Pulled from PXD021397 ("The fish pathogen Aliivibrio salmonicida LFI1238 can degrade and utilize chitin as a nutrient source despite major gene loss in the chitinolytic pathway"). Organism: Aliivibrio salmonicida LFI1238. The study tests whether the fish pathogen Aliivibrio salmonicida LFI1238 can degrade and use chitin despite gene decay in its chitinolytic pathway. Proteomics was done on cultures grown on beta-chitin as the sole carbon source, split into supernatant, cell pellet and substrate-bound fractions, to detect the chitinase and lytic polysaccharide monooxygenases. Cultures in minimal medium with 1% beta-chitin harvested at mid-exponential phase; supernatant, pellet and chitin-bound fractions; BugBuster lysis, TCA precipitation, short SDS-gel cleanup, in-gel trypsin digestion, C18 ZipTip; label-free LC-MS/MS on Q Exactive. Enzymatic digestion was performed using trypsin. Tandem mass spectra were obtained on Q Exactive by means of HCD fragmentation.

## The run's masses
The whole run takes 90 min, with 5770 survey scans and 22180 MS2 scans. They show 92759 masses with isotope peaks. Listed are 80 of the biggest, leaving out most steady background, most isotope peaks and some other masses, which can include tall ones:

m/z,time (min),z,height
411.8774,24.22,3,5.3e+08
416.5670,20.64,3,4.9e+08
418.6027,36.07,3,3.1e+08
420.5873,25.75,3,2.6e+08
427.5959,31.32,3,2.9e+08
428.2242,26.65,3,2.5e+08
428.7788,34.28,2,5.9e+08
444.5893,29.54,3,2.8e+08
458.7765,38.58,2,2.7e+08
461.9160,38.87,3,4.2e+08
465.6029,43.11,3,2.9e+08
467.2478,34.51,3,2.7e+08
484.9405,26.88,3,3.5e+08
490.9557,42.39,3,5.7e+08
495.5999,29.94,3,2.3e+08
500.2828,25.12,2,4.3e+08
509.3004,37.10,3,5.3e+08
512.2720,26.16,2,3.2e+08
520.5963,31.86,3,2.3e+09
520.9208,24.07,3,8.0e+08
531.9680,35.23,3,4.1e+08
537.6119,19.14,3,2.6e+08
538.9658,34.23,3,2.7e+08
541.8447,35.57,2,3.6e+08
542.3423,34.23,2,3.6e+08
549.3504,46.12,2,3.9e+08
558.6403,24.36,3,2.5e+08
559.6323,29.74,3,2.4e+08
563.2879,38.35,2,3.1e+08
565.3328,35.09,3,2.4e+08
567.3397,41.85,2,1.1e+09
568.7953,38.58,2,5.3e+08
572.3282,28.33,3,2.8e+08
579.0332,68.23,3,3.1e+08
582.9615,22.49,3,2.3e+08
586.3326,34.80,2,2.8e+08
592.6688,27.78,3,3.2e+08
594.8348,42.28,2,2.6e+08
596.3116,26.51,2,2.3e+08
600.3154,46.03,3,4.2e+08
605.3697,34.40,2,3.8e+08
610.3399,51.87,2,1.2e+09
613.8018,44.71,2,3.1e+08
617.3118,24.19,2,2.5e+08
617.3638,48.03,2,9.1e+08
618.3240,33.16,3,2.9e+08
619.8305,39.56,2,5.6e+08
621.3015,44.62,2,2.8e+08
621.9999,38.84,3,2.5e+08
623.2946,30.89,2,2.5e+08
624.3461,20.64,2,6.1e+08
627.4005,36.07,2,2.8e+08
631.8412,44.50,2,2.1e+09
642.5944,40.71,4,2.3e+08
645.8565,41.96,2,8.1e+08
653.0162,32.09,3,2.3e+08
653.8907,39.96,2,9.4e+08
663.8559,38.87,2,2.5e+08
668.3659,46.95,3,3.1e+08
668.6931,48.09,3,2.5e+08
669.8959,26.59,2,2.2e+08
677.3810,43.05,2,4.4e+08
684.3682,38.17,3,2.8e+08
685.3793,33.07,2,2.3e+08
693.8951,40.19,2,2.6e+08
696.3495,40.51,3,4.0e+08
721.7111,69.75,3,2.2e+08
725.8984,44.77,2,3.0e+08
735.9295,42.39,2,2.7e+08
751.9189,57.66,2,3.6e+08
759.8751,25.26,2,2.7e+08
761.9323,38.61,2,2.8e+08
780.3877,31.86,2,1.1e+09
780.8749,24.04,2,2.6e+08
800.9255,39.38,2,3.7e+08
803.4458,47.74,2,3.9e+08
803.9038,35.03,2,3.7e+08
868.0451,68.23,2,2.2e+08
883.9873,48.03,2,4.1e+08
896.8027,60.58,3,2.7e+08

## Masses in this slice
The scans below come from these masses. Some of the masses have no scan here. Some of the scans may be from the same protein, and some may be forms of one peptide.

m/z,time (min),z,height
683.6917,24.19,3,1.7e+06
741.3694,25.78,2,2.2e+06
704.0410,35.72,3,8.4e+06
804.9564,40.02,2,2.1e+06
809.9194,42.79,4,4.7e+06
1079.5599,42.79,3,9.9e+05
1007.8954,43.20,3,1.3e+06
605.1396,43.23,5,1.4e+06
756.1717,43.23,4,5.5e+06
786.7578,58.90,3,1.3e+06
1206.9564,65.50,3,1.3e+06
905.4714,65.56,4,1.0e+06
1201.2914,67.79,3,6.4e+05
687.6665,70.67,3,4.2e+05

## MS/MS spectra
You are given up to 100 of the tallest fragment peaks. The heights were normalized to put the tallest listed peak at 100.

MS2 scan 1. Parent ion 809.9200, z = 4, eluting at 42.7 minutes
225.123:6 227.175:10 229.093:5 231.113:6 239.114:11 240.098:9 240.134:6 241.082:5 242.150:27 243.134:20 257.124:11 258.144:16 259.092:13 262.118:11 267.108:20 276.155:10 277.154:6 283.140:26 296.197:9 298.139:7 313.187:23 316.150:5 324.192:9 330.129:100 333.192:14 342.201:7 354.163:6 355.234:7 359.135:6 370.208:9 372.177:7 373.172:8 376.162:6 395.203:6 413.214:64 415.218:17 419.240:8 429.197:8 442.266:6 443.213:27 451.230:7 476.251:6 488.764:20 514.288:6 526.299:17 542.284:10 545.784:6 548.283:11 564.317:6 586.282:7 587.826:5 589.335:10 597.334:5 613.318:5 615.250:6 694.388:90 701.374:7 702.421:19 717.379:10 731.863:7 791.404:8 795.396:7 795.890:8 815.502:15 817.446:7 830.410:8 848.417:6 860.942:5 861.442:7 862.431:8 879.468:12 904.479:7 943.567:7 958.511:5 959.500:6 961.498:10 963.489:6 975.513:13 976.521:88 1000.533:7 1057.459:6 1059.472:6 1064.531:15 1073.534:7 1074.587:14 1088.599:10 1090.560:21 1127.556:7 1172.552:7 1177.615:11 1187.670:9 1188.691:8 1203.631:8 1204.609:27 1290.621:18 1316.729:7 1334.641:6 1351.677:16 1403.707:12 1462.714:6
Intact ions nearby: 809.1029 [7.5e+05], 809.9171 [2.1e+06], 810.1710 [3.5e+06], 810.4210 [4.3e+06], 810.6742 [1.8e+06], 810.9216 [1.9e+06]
Assignments: 225.123 [int. EI-18] | 227.175 [int. LL] | 229.093 [int. NN] | 239.114 [int. HE-28] | 241.082 [int. EE-18] | 242.150 [int. LQ] | 243.134 [int. EI] | 257.124 [int. QQ] | 258.144 [y2-18] | 259.092 [int. EE] | 262.118 [int. FN] | 267.108 [int. HE] | 276.155 [y2] | 277.154 [int. YL] | 283.140 [int. NPA] | 313.187 [int. PSK] | 324.192 [int. EIV-18] | 330.129 [b3] | 342.201 [int. EIV] | 354.163 [int. EEI-18] | 355.234 [int. LLQ] | 370.208 [int. LQQ] | 372.177 [int. EEI] | 373.172 [int. VASD] | 376.162 [int. FNN] | 395.203 [y3-18] | 413.214 [y3] | 415.218 [a4] | 419.240 [int. PAIH] | 443.213 [b4] | 451.230 [y12^3+] | 476.251 [int. PSKY] | 488.764 [y9^2+] | 514.288 [a5] | 526.299 [y4] | 542.284 [b5] | 545.784 [y10^2+] | 548.283 [int. PAIHE] | 564.317 [int. PANPAI] | 589.335 [int. PSKYL] | 597.334 [y5] | 613.318 [b6] | 694.388 [y6] | 702.421 [int. PSKYLL] | 731.863 [y13-17^2+] | 791.404 [y7-17] | 795.396 [y14-18^2+] | 795.890 [y14-17^2+] | 860.942 [y15^2+] | 861.442 [y15^2+ iso1] | 879.468 [y8] | 958.511 [y9-18] | 959.500 [y9-17] | 976.521 [y9] | 1073.534 [y10-17] | 1090.560 [y10] | 1127.556 [b11] | 1204.609 [y11] | 1290.621 [b12] | 1334.641 [y12-17] | 1351.677 [y12] | 1403.707 [b13] | 1462.714 [y13-17]
Rank 1: AEEIVASDPSKYLLLQQFNNPANPAIHEK (99%)

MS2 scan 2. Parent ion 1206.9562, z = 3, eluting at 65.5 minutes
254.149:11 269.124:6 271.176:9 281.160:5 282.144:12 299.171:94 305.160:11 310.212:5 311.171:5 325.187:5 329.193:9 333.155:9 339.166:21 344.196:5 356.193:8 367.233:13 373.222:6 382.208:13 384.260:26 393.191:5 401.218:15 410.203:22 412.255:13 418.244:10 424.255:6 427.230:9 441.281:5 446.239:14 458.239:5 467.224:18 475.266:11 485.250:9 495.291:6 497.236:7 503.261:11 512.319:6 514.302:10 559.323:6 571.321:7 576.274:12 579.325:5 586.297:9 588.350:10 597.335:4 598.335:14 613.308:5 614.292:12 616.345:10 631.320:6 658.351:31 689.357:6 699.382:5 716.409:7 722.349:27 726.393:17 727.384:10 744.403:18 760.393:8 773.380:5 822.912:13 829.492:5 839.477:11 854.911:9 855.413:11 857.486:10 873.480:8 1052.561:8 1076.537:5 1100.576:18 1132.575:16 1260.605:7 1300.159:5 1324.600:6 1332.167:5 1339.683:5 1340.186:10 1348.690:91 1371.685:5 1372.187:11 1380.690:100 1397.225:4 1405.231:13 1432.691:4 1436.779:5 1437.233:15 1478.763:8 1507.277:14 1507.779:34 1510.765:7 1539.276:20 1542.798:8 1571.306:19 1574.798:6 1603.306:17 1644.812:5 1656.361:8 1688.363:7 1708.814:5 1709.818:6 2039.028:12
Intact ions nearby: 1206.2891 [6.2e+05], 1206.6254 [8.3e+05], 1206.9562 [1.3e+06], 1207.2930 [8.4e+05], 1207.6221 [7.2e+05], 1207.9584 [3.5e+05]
Assignments: 269.124 [int. PGN] | 271.176 [a3] | 281.160 [b3-18] | 282.144 [b3-17] | 299.171 [b3] | 329.193 [y3-64] | 333.155 [int. GAGF] | 356.193 [int. QGIG] | 382.208 [int. IPGN] | 384.260 [a4] | 393.191 [y3] | 412.255 [b4] | 458.239 [y4-64] | 497.236 [int. PGNLD] | 571.321 [y5-64] | 579.325 [b7-18] | 597.335 [b7] | 598.335 [b7 iso1] | 658.351 [y6-64] | 716.409 [a8] | 722.349 [y6] | 726.393 [b8-18] | 727.384 [b8-17] | 744.403 [b8] | 773.380 [y7-64] | 822.912 [y15-64^2+] | 829.492 [a9] | 839.477 [b9-18] | 854.911 [y15^2+] | 855.413 [y15^2+ iso1] | 857.486 [b9] | 1100.576 [y20-64^2+] | 1132.575 [y20^2+] | 1260.605 [y12-64] | 1300.159 [y24-64^2+] | 1324.600 [y12] | 1332.167 [y24^2+] | 1348.690 [y25-64^2+] | 1371.685 [y25-18^2+] | 1372.187 [y25-17^2+] | 1380.690 [y25^2+] | 1405.231 [y26-64^2+] | 1437.233 [y26^2+] | 1478.763 [y27-64^2+] | 1507.277 [y28-64^2+] | 1507.779 [y28-64^2+ iso1] | 1510.765 [y27^2+] | 1539.276 [y28^2+] | 1542.798 [y29-64^2+] | 1571.306 [y30-64^2+] | 1574.798 [y29^2+] | 1603.306 [y30^2+] | 1644.812 [y15-64] | 1656.361 [y32-64^2+] | 1688.363 [y32^2+] | 1708.814 [y15] | 1709.818 [y15 iso1]
Rank 1: IQGIGAGFIPGNLDLTLIDRVEAVTSEDSIEM[Oxidation]AR isolated at M+2 (90%)

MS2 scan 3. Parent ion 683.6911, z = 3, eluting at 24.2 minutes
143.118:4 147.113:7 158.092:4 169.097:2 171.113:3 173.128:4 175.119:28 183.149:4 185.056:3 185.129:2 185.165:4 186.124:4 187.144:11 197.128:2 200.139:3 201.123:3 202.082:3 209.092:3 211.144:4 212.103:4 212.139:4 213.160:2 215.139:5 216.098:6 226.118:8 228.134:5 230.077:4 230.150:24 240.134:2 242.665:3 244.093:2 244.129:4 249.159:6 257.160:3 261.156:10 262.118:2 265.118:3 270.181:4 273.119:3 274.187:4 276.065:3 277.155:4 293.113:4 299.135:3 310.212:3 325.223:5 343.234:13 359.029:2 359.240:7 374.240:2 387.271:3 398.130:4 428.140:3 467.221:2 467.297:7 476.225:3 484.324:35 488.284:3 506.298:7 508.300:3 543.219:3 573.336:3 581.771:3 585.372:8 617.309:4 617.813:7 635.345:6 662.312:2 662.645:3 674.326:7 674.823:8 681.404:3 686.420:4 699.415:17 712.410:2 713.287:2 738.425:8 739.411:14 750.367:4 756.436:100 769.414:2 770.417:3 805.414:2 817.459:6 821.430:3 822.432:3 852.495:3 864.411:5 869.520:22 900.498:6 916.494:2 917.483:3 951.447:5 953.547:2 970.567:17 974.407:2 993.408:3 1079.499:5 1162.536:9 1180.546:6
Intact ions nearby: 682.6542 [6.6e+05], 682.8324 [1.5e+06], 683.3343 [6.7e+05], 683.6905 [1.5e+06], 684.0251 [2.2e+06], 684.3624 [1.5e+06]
Assignments: 143.118 [int. IG-28] | 158.092 [y1-17] | 171.113 [int. IG] | 175.119 [y1] | 183.149 [int. PL-28] | 185.165 [int. LV-28] | 187.144 [int. TI-28] | 197.128 [int. TI-18] | 202.082 [int. NS] | 211.144 [int. PL] | 212.139 [b2-18] | 213.160 [int. LV] | 215.139 [int. TI] | 216.098 [int. SQ] | 230.077 [int. DN] | 230.150 [b2] | 242.665 [y4^2+] | 249.159 [int. IY-28] | 257.160 [y2-17] | 265.118 [int. YE-28] | 273.119 [int. GNT] | 274.187 [y2] | 277.155 [int. IY] | 293.113 [int. YE] | 310.212 [int. PLV] | 325.223 [b3-18] | 343.234 [b3] | 387.271 [y3] | 467.221 [b8-18^2+] | 467.297 [y4-17] | 476.225 [b8^2+] | 484.324 [y4] | 488.284 [b4-18] | 506.298 [b4] | 581.771 [b10-18^2+] | 585.372 [y5] | 635.345 [b5] | 681.404 [y6-18] | 699.415 [y6] | 738.425 [y7-18] | 739.411 [y7-17] | 750.367 [b6] | 756.436 [y7] | 852.495 [y8-17] | 864.411 [b7] | 869.520 [y8] | 951.447 [b8] | 953.547 [y9-17] | 970.567 [y9] | 1079.499 [b9] | 1162.536 [b10-18] | 1180.546 [b10]
Rank 1: TKIYEDNSQTIGNTPLVR (99%)

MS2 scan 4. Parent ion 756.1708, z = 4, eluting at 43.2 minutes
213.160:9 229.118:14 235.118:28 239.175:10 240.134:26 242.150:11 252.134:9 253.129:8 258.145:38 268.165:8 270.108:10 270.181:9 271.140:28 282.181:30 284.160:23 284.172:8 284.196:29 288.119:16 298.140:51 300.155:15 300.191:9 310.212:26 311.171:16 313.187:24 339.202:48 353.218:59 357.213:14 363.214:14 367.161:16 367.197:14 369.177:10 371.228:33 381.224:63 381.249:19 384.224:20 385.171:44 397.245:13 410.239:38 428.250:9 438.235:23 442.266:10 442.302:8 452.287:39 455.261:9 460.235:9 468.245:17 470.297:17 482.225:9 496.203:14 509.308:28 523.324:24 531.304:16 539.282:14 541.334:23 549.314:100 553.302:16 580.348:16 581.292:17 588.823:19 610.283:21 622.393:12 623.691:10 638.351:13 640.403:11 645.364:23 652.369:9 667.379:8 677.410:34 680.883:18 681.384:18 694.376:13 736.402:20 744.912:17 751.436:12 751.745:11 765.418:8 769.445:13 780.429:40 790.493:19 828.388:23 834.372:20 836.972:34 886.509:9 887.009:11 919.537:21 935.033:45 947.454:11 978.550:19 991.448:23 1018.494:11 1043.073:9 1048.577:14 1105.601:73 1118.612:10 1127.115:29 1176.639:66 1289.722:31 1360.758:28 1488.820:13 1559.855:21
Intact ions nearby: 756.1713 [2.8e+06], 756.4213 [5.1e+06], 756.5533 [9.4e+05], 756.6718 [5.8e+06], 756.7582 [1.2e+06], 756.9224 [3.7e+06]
Assignments: 213.160 [int. VL] | 229.118 [int. VE] | 235.118 [int. PH] | 240.134 [int. SVA-18] | 242.150 [int. LAG] | 258.145 [int. SVA] | 270.108 [int. AES-18] | 270.181 [int. VAV] | 271.140 [int. AQA] | 282.181 [int. VLS-18] | 284.160 [int. SPV] | 284.172 [y2] | 284.196 [b3] | 288.119 [int. AES] | 298.140 [int. EPA] | 300.155 [int. AVE] | 300.191 [int. VLS] | 310.212 [int. PVI] | 313.187 [int. IAQ] | 353.218 [b4-18] | 357.213 [int. SVAV] | 363.214 [y3-18] | 371.228 [b4] | 381.224 [y3] | 381.249 [int. PVIA] | 384.224 [int. IAQA] | 385.171 [int. PAES] | 397.245 [int. SPVI] | 442.302 [a5] | 452.287 [b5-18] | 470.297 [b5] | 482.225 [int. PAESP] | 509.308 [int. PVIAQ] | 523.324 [b6-18] | 541.334 [b6] | 549.314 [y5] | 553.302 [y10^2+] | 580.348 [int. PVIAQA] | 581.292 [int. PAESPV] | 588.823 [y11^2+] | 622.393 [b7-18] | 623.691 [y18^3+] | 640.403 [b7] | 645.364 [y12^2+] | 677.410 [y6] | 680.883 [y13^2+] | 681.384 [y13^2+ iso1] | 736.402 [y14-17^2+] | 744.912 [y14^2+] | 751.436 [b8-18] | 751.745 [y22^3+] | 769.445 [b8] | 780.429 [y15^2+] | 790.493 [y7] | 836.972 [y16^2+] | 886.509 [y17^2+] | 887.009 [y17^2+ iso1] | 919.537 [y8] | 935.033 [y18^2+] | 978.550 [y19^2+] | 1043.073 [y20^2+] | 1048.577 [y9] | 1105.601 [y10] | 1118.612 [y22-17^2+] | 1127.115 [y22^2+] | 1176.639 [y11] | 1289.722 [y12] | 1360.758 [y13] | 1488.820 [y14] | 1559.855 [y15]
Rank 1: AVLSVAVEPAESPVIAQALAGEEIKPAPHK (99%)

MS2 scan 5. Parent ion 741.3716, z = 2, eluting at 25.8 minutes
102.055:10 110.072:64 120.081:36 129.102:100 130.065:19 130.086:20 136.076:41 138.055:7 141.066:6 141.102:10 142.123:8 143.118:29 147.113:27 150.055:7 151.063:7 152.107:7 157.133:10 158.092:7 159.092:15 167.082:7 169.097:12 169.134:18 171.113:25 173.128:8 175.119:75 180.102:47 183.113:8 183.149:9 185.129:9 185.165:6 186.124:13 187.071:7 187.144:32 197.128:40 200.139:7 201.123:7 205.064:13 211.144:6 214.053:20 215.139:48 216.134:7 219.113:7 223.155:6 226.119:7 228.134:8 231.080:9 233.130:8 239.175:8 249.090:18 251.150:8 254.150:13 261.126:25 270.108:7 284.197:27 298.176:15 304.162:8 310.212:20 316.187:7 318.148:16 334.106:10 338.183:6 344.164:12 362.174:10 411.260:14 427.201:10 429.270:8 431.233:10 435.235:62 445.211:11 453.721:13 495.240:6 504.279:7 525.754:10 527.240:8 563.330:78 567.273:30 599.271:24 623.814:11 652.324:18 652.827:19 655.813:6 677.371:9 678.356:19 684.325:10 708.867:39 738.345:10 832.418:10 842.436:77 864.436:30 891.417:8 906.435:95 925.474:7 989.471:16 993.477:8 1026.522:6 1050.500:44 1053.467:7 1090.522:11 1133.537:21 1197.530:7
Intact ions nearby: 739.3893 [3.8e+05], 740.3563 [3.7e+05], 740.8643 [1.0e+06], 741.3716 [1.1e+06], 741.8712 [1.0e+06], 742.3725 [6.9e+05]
Assignments: 102.055 [imm. E] | 158.092 [y1-17] | 175.119 [y1] | 187.144 [a2] | 197.128 [b2-18] | 215.139 [b2] | 298.176 [int. TLT-18] | 304.162 [y2] | 310.212 [b3-18] | 316.187 [int. TLT] | 344.164 [int. LTM[Oxidation]-18] | 362.174 [int. LTM[Oxidation]] | 411.260 [b4-18] | 429.270 [b4] | 445.211 [y8-17^2+] | 453.721 [y8^2+] | 495.240 [y9-64^2+] | 504.279 [y4] | 527.240 [y9^2+] | 738.345 [y6] | 842.436 [y8-64] | 906.435 [y8] | 989.471 [y9-64] | 1053.467 [y9] | 1090.522 [y10-64]
Rank 1: LTLTM[Oxidation]PASM[Oxidation]SLER (95%)
Probably co-isolated: LGIM[Oxidation]GEWDKPYR [z=2] - 171.113 [b2] | 284.197 [b3] | 338.183 [y2] | 431.233 [b4] | 435.235 [y3] | 563.330 [y4] | 678.356 [y5] | 864.436 [y6] | 993.477 [y7] | 1050.500 [y8] | 1197.530 [y9]

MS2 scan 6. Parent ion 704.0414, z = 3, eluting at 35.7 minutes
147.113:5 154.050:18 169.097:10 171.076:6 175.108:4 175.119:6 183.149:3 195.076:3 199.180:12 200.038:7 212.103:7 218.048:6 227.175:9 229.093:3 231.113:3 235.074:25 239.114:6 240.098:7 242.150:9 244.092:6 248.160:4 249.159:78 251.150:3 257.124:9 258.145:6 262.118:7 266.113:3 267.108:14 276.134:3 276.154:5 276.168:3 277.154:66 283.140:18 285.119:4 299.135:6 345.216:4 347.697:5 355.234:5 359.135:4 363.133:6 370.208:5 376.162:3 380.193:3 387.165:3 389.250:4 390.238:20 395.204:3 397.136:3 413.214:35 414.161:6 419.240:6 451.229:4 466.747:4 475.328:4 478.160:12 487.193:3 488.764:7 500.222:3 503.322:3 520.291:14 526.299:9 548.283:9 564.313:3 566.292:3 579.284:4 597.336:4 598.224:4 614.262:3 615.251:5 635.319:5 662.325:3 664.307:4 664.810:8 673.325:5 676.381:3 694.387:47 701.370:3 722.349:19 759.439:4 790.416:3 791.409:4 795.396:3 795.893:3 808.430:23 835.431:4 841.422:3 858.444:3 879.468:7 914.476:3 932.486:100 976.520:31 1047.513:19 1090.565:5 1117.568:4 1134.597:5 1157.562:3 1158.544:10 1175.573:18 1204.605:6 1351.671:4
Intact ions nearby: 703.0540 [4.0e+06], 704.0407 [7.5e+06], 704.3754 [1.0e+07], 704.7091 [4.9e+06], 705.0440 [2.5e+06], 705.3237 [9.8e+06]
Against scan 1, the neutral mass is about 1126.55 Da lighter. The peaks in common include that scan's y5, y6, y8, y9, y9^2+, y10, y11 and y12. Shifted by that mass: that scan's b13 to 277.154 (b2 here).
Assignments: 147.113 [y1] | 169.097 [int. PA] | 199.180 [int. LL-28] | 212.103 [int. NP] | 227.175 [int. LL] | 229.093 [int. NN] | 239.114 [int. HE-28] | 242.150 [int. LQ] | 249.159 [a2] | 251.150 [int. IH] | 257.124 [int. QQ] | 258.145 [y2-18] | 262.118 [int. FN] | 267.108 [int. HE] | 276.134 [int. QF] | 276.154 [y2] | 277.154 [b2] | 283.140 [int. NPA] | 347.697 [y6^2+] | 355.234 [int. LLQ] | 370.208 [int. LQQ] | 376.162 [int. FNN] | 380.193 [int. IHE] | 390.238 [b3] | 395.204 [y3-18] | 413.214 [y3] | 419.240 [int. PAIH] | 451.229 [int. AIHE] | 475.328 [a4] | 488.764 [y9^2+] | 503.322 [b4] | 526.299 [y4] | 548.283 [int. PAIHE] | 564.313 [int. PANPAI] | 597.336 [y5] | 676.381 [y6-18] | 694.387 [y6] | 759.439 [b6] | 790.416 [y7-18] | 791.409 [y7-17] | 795.396 [y14-18^2+] | 795.893 [y14-17^2+] | 808.430 [y7] | 879.468 [y8] | 976.520 [y9] | 1090.565 [y10] | 1117.568 [b9-17] | 1134.597 [b9] | 1204.605 [y11] | 1351.671 [y12]
Rank 1: YLLLQQFNNPANPAIHEK (99%)

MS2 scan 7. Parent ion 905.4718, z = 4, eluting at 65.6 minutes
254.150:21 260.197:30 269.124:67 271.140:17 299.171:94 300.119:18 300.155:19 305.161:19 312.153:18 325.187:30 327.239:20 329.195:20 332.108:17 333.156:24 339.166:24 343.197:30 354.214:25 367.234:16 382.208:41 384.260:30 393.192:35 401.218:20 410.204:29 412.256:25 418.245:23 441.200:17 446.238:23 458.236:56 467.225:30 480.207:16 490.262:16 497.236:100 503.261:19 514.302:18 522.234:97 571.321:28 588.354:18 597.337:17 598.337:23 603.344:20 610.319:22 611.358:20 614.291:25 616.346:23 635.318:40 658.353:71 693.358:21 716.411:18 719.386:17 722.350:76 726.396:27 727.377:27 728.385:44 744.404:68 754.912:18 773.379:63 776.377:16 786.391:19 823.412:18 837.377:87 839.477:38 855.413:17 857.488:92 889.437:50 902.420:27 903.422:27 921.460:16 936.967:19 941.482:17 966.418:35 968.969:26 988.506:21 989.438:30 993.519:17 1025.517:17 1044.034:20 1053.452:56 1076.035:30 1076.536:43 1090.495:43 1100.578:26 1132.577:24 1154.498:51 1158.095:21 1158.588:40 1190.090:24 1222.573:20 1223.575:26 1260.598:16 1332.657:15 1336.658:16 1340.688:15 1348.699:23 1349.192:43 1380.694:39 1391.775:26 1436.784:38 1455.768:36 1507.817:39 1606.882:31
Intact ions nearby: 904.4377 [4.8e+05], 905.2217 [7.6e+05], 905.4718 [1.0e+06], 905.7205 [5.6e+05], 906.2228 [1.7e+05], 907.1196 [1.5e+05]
Assignments: 269.124 [int. PGN] | 299.171 [b3] | 300.155 [int. VEA] | 329.195 [y3-64] | 332.108 [int. SED] | 333.156 [int. GAGF] | 382.208 [int. IPGN] | 384.260 [a4] | 393.192 [y3] | 412.256 [b4] | 458.236 [y4-64] | 497.236 [int. PGNLD] | 522.234 [y4] | 571.321 [y5-64] | 597.337 [b7] | 598.337 [b7 iso1] | 610.319 [int. PGNLDL] | 635.318 [y5] | 658.353 [y6-64] | 716.411 [a8] | 722.350 [y6] | 726.396 [b8-18] | 727.377 [b8-17] | 728.385 [b8-17 iso1] | 744.404 [b8] | 773.379 [y7-64] | 837.377 [y7] | 839.477 [b9-18] | 857.488 [b9] | 902.420 [y8-64] | 903.422 [y16-18^2+] | 936.967 [y17-64^2+] | 966.418 [y8] | 968.969 [y17^2+] | 1025.517 [y18^2+] | 1044.034 [y19-64^2+] | 1053.452 [y9] | 1076.035 [y19^2+] | 1076.536 [y19^2+ iso1] | 1090.495 [y10-64] | 1100.578 [y20-64^2+] | 1132.577 [y20^2+] | 1154.498 [y10] | 1158.095 [y21-64^2+] | 1158.588 [y21-64^2+ iso1] | 1190.090 [y21^2+] | 1348.699 [y25-64^2+] | 1349.192 [y25-64^2+ iso1] | 1380.694 [y25^2+]
Rank 1: IQGIGAGFIPGNLDLTLIDRVEAVTSEDSIEM[Oxidation]AR isolated at M+2 (98%)

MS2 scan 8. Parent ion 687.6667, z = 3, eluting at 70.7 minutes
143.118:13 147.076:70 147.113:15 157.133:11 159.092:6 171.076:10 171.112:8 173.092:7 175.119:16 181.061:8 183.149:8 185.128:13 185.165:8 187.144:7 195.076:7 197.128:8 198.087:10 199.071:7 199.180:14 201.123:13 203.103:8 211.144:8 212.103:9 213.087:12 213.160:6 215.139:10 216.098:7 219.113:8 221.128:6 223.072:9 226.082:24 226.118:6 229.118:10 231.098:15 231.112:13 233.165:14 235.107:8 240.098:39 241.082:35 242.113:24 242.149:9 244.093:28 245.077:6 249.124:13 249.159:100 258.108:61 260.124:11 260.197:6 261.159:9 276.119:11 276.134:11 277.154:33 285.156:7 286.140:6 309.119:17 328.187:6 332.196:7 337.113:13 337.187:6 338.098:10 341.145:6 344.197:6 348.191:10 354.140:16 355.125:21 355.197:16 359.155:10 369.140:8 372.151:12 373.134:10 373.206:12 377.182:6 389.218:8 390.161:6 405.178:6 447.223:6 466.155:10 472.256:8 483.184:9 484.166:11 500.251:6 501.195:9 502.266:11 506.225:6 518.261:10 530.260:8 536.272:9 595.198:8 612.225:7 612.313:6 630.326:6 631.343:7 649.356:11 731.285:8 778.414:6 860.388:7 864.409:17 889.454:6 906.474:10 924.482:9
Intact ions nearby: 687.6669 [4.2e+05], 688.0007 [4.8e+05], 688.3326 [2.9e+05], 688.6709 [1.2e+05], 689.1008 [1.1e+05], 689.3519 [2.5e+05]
Assignments: 147.076 [y1] | 242.113 [int. STA-18] | 242.149 [int. AGL] | 249.159 [a2] | 258.108 [y2-18] | 260.124 [int. STA] | 276.119 [y2] | 276.134 [int. FAG] | 277.154 [b2] | 332.196 [int. ALF] | 341.145 [int. TEQ-18] | 359.155 [int. TEQ] | 372.151 [y3-18] | 373.134 [y3-17] | 373.206 [int. LSTA] | 389.218 [int. LFAG] | 390.161 [y3] | 447.223 [b4-18] | 501.195 [y4-18] | 506.225 [int. FTEQ] | 518.261 [b5-18] | 536.272 [b5] | 631.343 [b6-18] | 649.356 [b6] | 778.414 [b7-18] | 906.474 [b9-18] | 924.482 [b9]
Rank 1: YLSTALFAGLFTEQENEQ (90%)

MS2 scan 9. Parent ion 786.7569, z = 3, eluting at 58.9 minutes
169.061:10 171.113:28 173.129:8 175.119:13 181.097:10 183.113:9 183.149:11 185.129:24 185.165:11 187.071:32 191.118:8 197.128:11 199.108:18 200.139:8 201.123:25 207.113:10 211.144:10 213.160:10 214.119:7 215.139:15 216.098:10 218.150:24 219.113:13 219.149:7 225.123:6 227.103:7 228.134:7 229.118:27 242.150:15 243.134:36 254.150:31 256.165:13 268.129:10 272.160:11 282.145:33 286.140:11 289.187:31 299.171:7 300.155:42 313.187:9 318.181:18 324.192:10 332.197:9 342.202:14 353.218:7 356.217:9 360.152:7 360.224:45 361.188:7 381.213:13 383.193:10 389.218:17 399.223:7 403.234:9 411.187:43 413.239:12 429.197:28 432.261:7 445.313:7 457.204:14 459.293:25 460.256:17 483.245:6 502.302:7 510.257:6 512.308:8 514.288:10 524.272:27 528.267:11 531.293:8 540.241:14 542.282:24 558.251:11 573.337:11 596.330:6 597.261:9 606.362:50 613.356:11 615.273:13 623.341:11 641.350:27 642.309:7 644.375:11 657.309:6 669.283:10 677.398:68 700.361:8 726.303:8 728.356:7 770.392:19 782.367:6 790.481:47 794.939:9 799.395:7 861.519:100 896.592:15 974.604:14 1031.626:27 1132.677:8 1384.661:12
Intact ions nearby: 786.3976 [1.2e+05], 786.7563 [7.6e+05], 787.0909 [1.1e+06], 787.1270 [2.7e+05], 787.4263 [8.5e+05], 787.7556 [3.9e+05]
Assignments: 169.061 [b2-18] | 171.113 [int. GI] | 181.097 [int. PT-18] | 185.129 [int. IA] | 185.165 [int. LV-28] | 187.071 [b2] | 191.118 [int. AF-28] | 199.108 [int. PT] | 200.139 [y2-18] | 201.123 [y2-17] | 213.160 [int. LV] | 214.119 [int. AAA] | 215.139 [int. IE-28] | 216.098 [int. NT] | 218.150 [y2] | 219.113 [int. AF] | 225.123 [int. IE-18] | 227.103 [int. EP] | 229.118 [int. VE] | 242.150 [int. GIA] | 243.134 [int. IE] | 256.165 [int. ALA] | 268.129 [int. PTS-18] | 272.160 [a3] | 282.145 [b3-18] | 286.140 [int. PTS] | 289.187 [y3] | 300.155 [b3] | 313.187 [int. VAAA] | 318.181 [int. AFV] | 324.192 [int. ELV-18] | 332.197 [int. LAF] | 342.202 [int. ELV] | 356.217 [int. IEL] | 360.152 [int. TSGN] | 360.224 [y4] | 389.218 [int. AFVA] | 403.234 [int. ALAF] | 411.187 [b4-18] | 413.239 [int. GIEL] | 429.197 [b4] | 457.204 [int. PTSGN] | 459.293 [y5] | 514.288 [a5] | 524.272 [b5-18] | 542.282 [b5] | 558.251 [int. PTSGNT] | 606.362 [y6] | 613.356 [a6] | 623.341 [b6-18] | 641.350 [b6] | 677.398 [y7] | 770.392 [b7] | 790.481 [y8] | 794.939 [y17^2+] | 861.519 [y9] | 974.604 [y10] | 1031.626 [y11] | 1132.677 [y12] | 1384.661 [b14]
Rank 1: EGIELVEPTSGNTGIALAFVAAAK (99%)

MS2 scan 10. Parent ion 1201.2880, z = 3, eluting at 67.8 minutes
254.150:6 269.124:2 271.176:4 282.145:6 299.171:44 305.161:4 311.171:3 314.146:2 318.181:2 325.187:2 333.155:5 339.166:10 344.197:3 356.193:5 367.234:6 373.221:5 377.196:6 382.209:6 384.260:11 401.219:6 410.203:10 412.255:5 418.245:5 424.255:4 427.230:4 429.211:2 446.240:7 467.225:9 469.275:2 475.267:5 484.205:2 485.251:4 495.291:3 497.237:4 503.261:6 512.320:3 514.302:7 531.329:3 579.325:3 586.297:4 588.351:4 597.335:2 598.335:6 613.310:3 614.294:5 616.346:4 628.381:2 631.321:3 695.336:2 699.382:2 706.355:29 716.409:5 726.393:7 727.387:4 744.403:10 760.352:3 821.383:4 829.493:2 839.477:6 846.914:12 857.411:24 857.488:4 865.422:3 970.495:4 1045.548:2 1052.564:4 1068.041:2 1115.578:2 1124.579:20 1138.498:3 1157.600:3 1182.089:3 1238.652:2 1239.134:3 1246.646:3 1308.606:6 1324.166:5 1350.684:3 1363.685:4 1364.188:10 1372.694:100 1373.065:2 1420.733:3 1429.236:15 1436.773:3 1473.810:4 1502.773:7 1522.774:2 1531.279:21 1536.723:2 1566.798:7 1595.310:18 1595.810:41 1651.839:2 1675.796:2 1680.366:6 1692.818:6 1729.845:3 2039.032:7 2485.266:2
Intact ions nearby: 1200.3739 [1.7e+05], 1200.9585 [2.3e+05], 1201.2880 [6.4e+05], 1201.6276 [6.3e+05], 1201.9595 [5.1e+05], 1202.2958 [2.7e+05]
Assignments: 269.124 [int. PGN] | 271.176 [a3] | 282.145 [b3-17] | 299.171 [b3] | 318.181 [int. GFI] | 333.155 [int. GAGF] | 356.193 [int. QGIG] | 377.196 [y3] | 382.209 [int. IPGN] | 384.260 [a4] | 412.255 [b4] | 469.275 [b5] | 497.237 [int. PGNLD] | 579.325 [b7-18] | 597.335 [b7] | 598.335 [b7 iso1] | 706.355 [y6] | 716.409 [a8] | 726.393 [b8-18] | 744.403 [b8] | 760.352 [y14-17^2+] | 821.383 [y7] | 829.493 [a9] | 839.477 [b9-18] | 846.914 [y15^2+] | 857.488 [b9] | 1068.041 [y19^2+] | 1115.578 [y20-18^2+] | 1124.579 [y20^2+] | 1138.498 [y10] | 1182.089 [y21^2+] | 1308.606 [y12] | 1324.166 [y24^2+] | 1363.685 [y25-18^2+] | 1364.188 [y25-17^2+] | 1372.694 [y25^2+] | 1420.733 [y26-17^2+] | 1429.236 [y26^2+] | 1502.773 [y27^2+] | 1522.774 [y28-17^2+] | 1531.279 [y28^2+] | 1536.723 [y14] | 1566.798 [y29^2+] | 1595.310 [y30^2+] | 1595.810 [y30^2+ iso1] | 1651.839 [y31^2+] | 1675.796 [y15-17] | 1680.366 [y32^2+] | 1692.818 [y15]
Rank 1: IQGIGAGFIPGNLDLTLIDRVEAVTSEDSIEMAR isolated at M+1 (99%)

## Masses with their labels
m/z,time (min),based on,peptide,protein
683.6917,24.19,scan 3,TKIYEDNSQTIGNTPLVR,cysK
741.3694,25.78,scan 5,LTLTM[Oxidation]PASM[Oxidation]SLER,cysK
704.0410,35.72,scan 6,YLLLQQFNNPANPAIHEK,cysK
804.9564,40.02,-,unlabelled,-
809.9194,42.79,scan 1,AEEIVASDPSKYLLLQQFNNPANPAIHEK,cysK
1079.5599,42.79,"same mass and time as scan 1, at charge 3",AEEIVASDPSKYLLLQQFNNPANPAIHEK,cysK
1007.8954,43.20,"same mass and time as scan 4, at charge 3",AVLSVAVEPAESPVIAQALAGEEIKPAPHK,cysK
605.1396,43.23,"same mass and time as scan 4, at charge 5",AVLSVAVEPAESPVIAQALAGEEIKPAPHK,cysK
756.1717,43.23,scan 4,AVLSVAVEPAESPVIAQALAGEEIKPAPHK,cysK
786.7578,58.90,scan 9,EGIELVEPTSGNTGIALAFVAAAK,cysK
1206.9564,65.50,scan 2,IQGIGAGFIPGNLDLTLIDRVEAVTSEDSIEM[Oxidation]AR isolated at M+2,cysK
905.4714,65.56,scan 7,IQGIGAGFIPGNLDLTLIDRVEAVTSEDSIEM[Oxidation]AR isolated at M+2,cysK
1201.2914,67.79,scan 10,IQGIGAGFIPGNLDLTLIDRVEAVTSEDSIEMAR isolated at M+1,cysK
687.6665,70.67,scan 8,YLSTALFAGLFTEQENEQ,cysK

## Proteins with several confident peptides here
- Scans 1, 2, 3, 4, 5, 6, 7, 8, 9 and 10: 8 peptides of Cysteine synthase (cysK, B6EJQ9). These scans cover residues 2-19, 61-84, 88-100, 127-155, 196-259 and 305-322 of its 322 residues.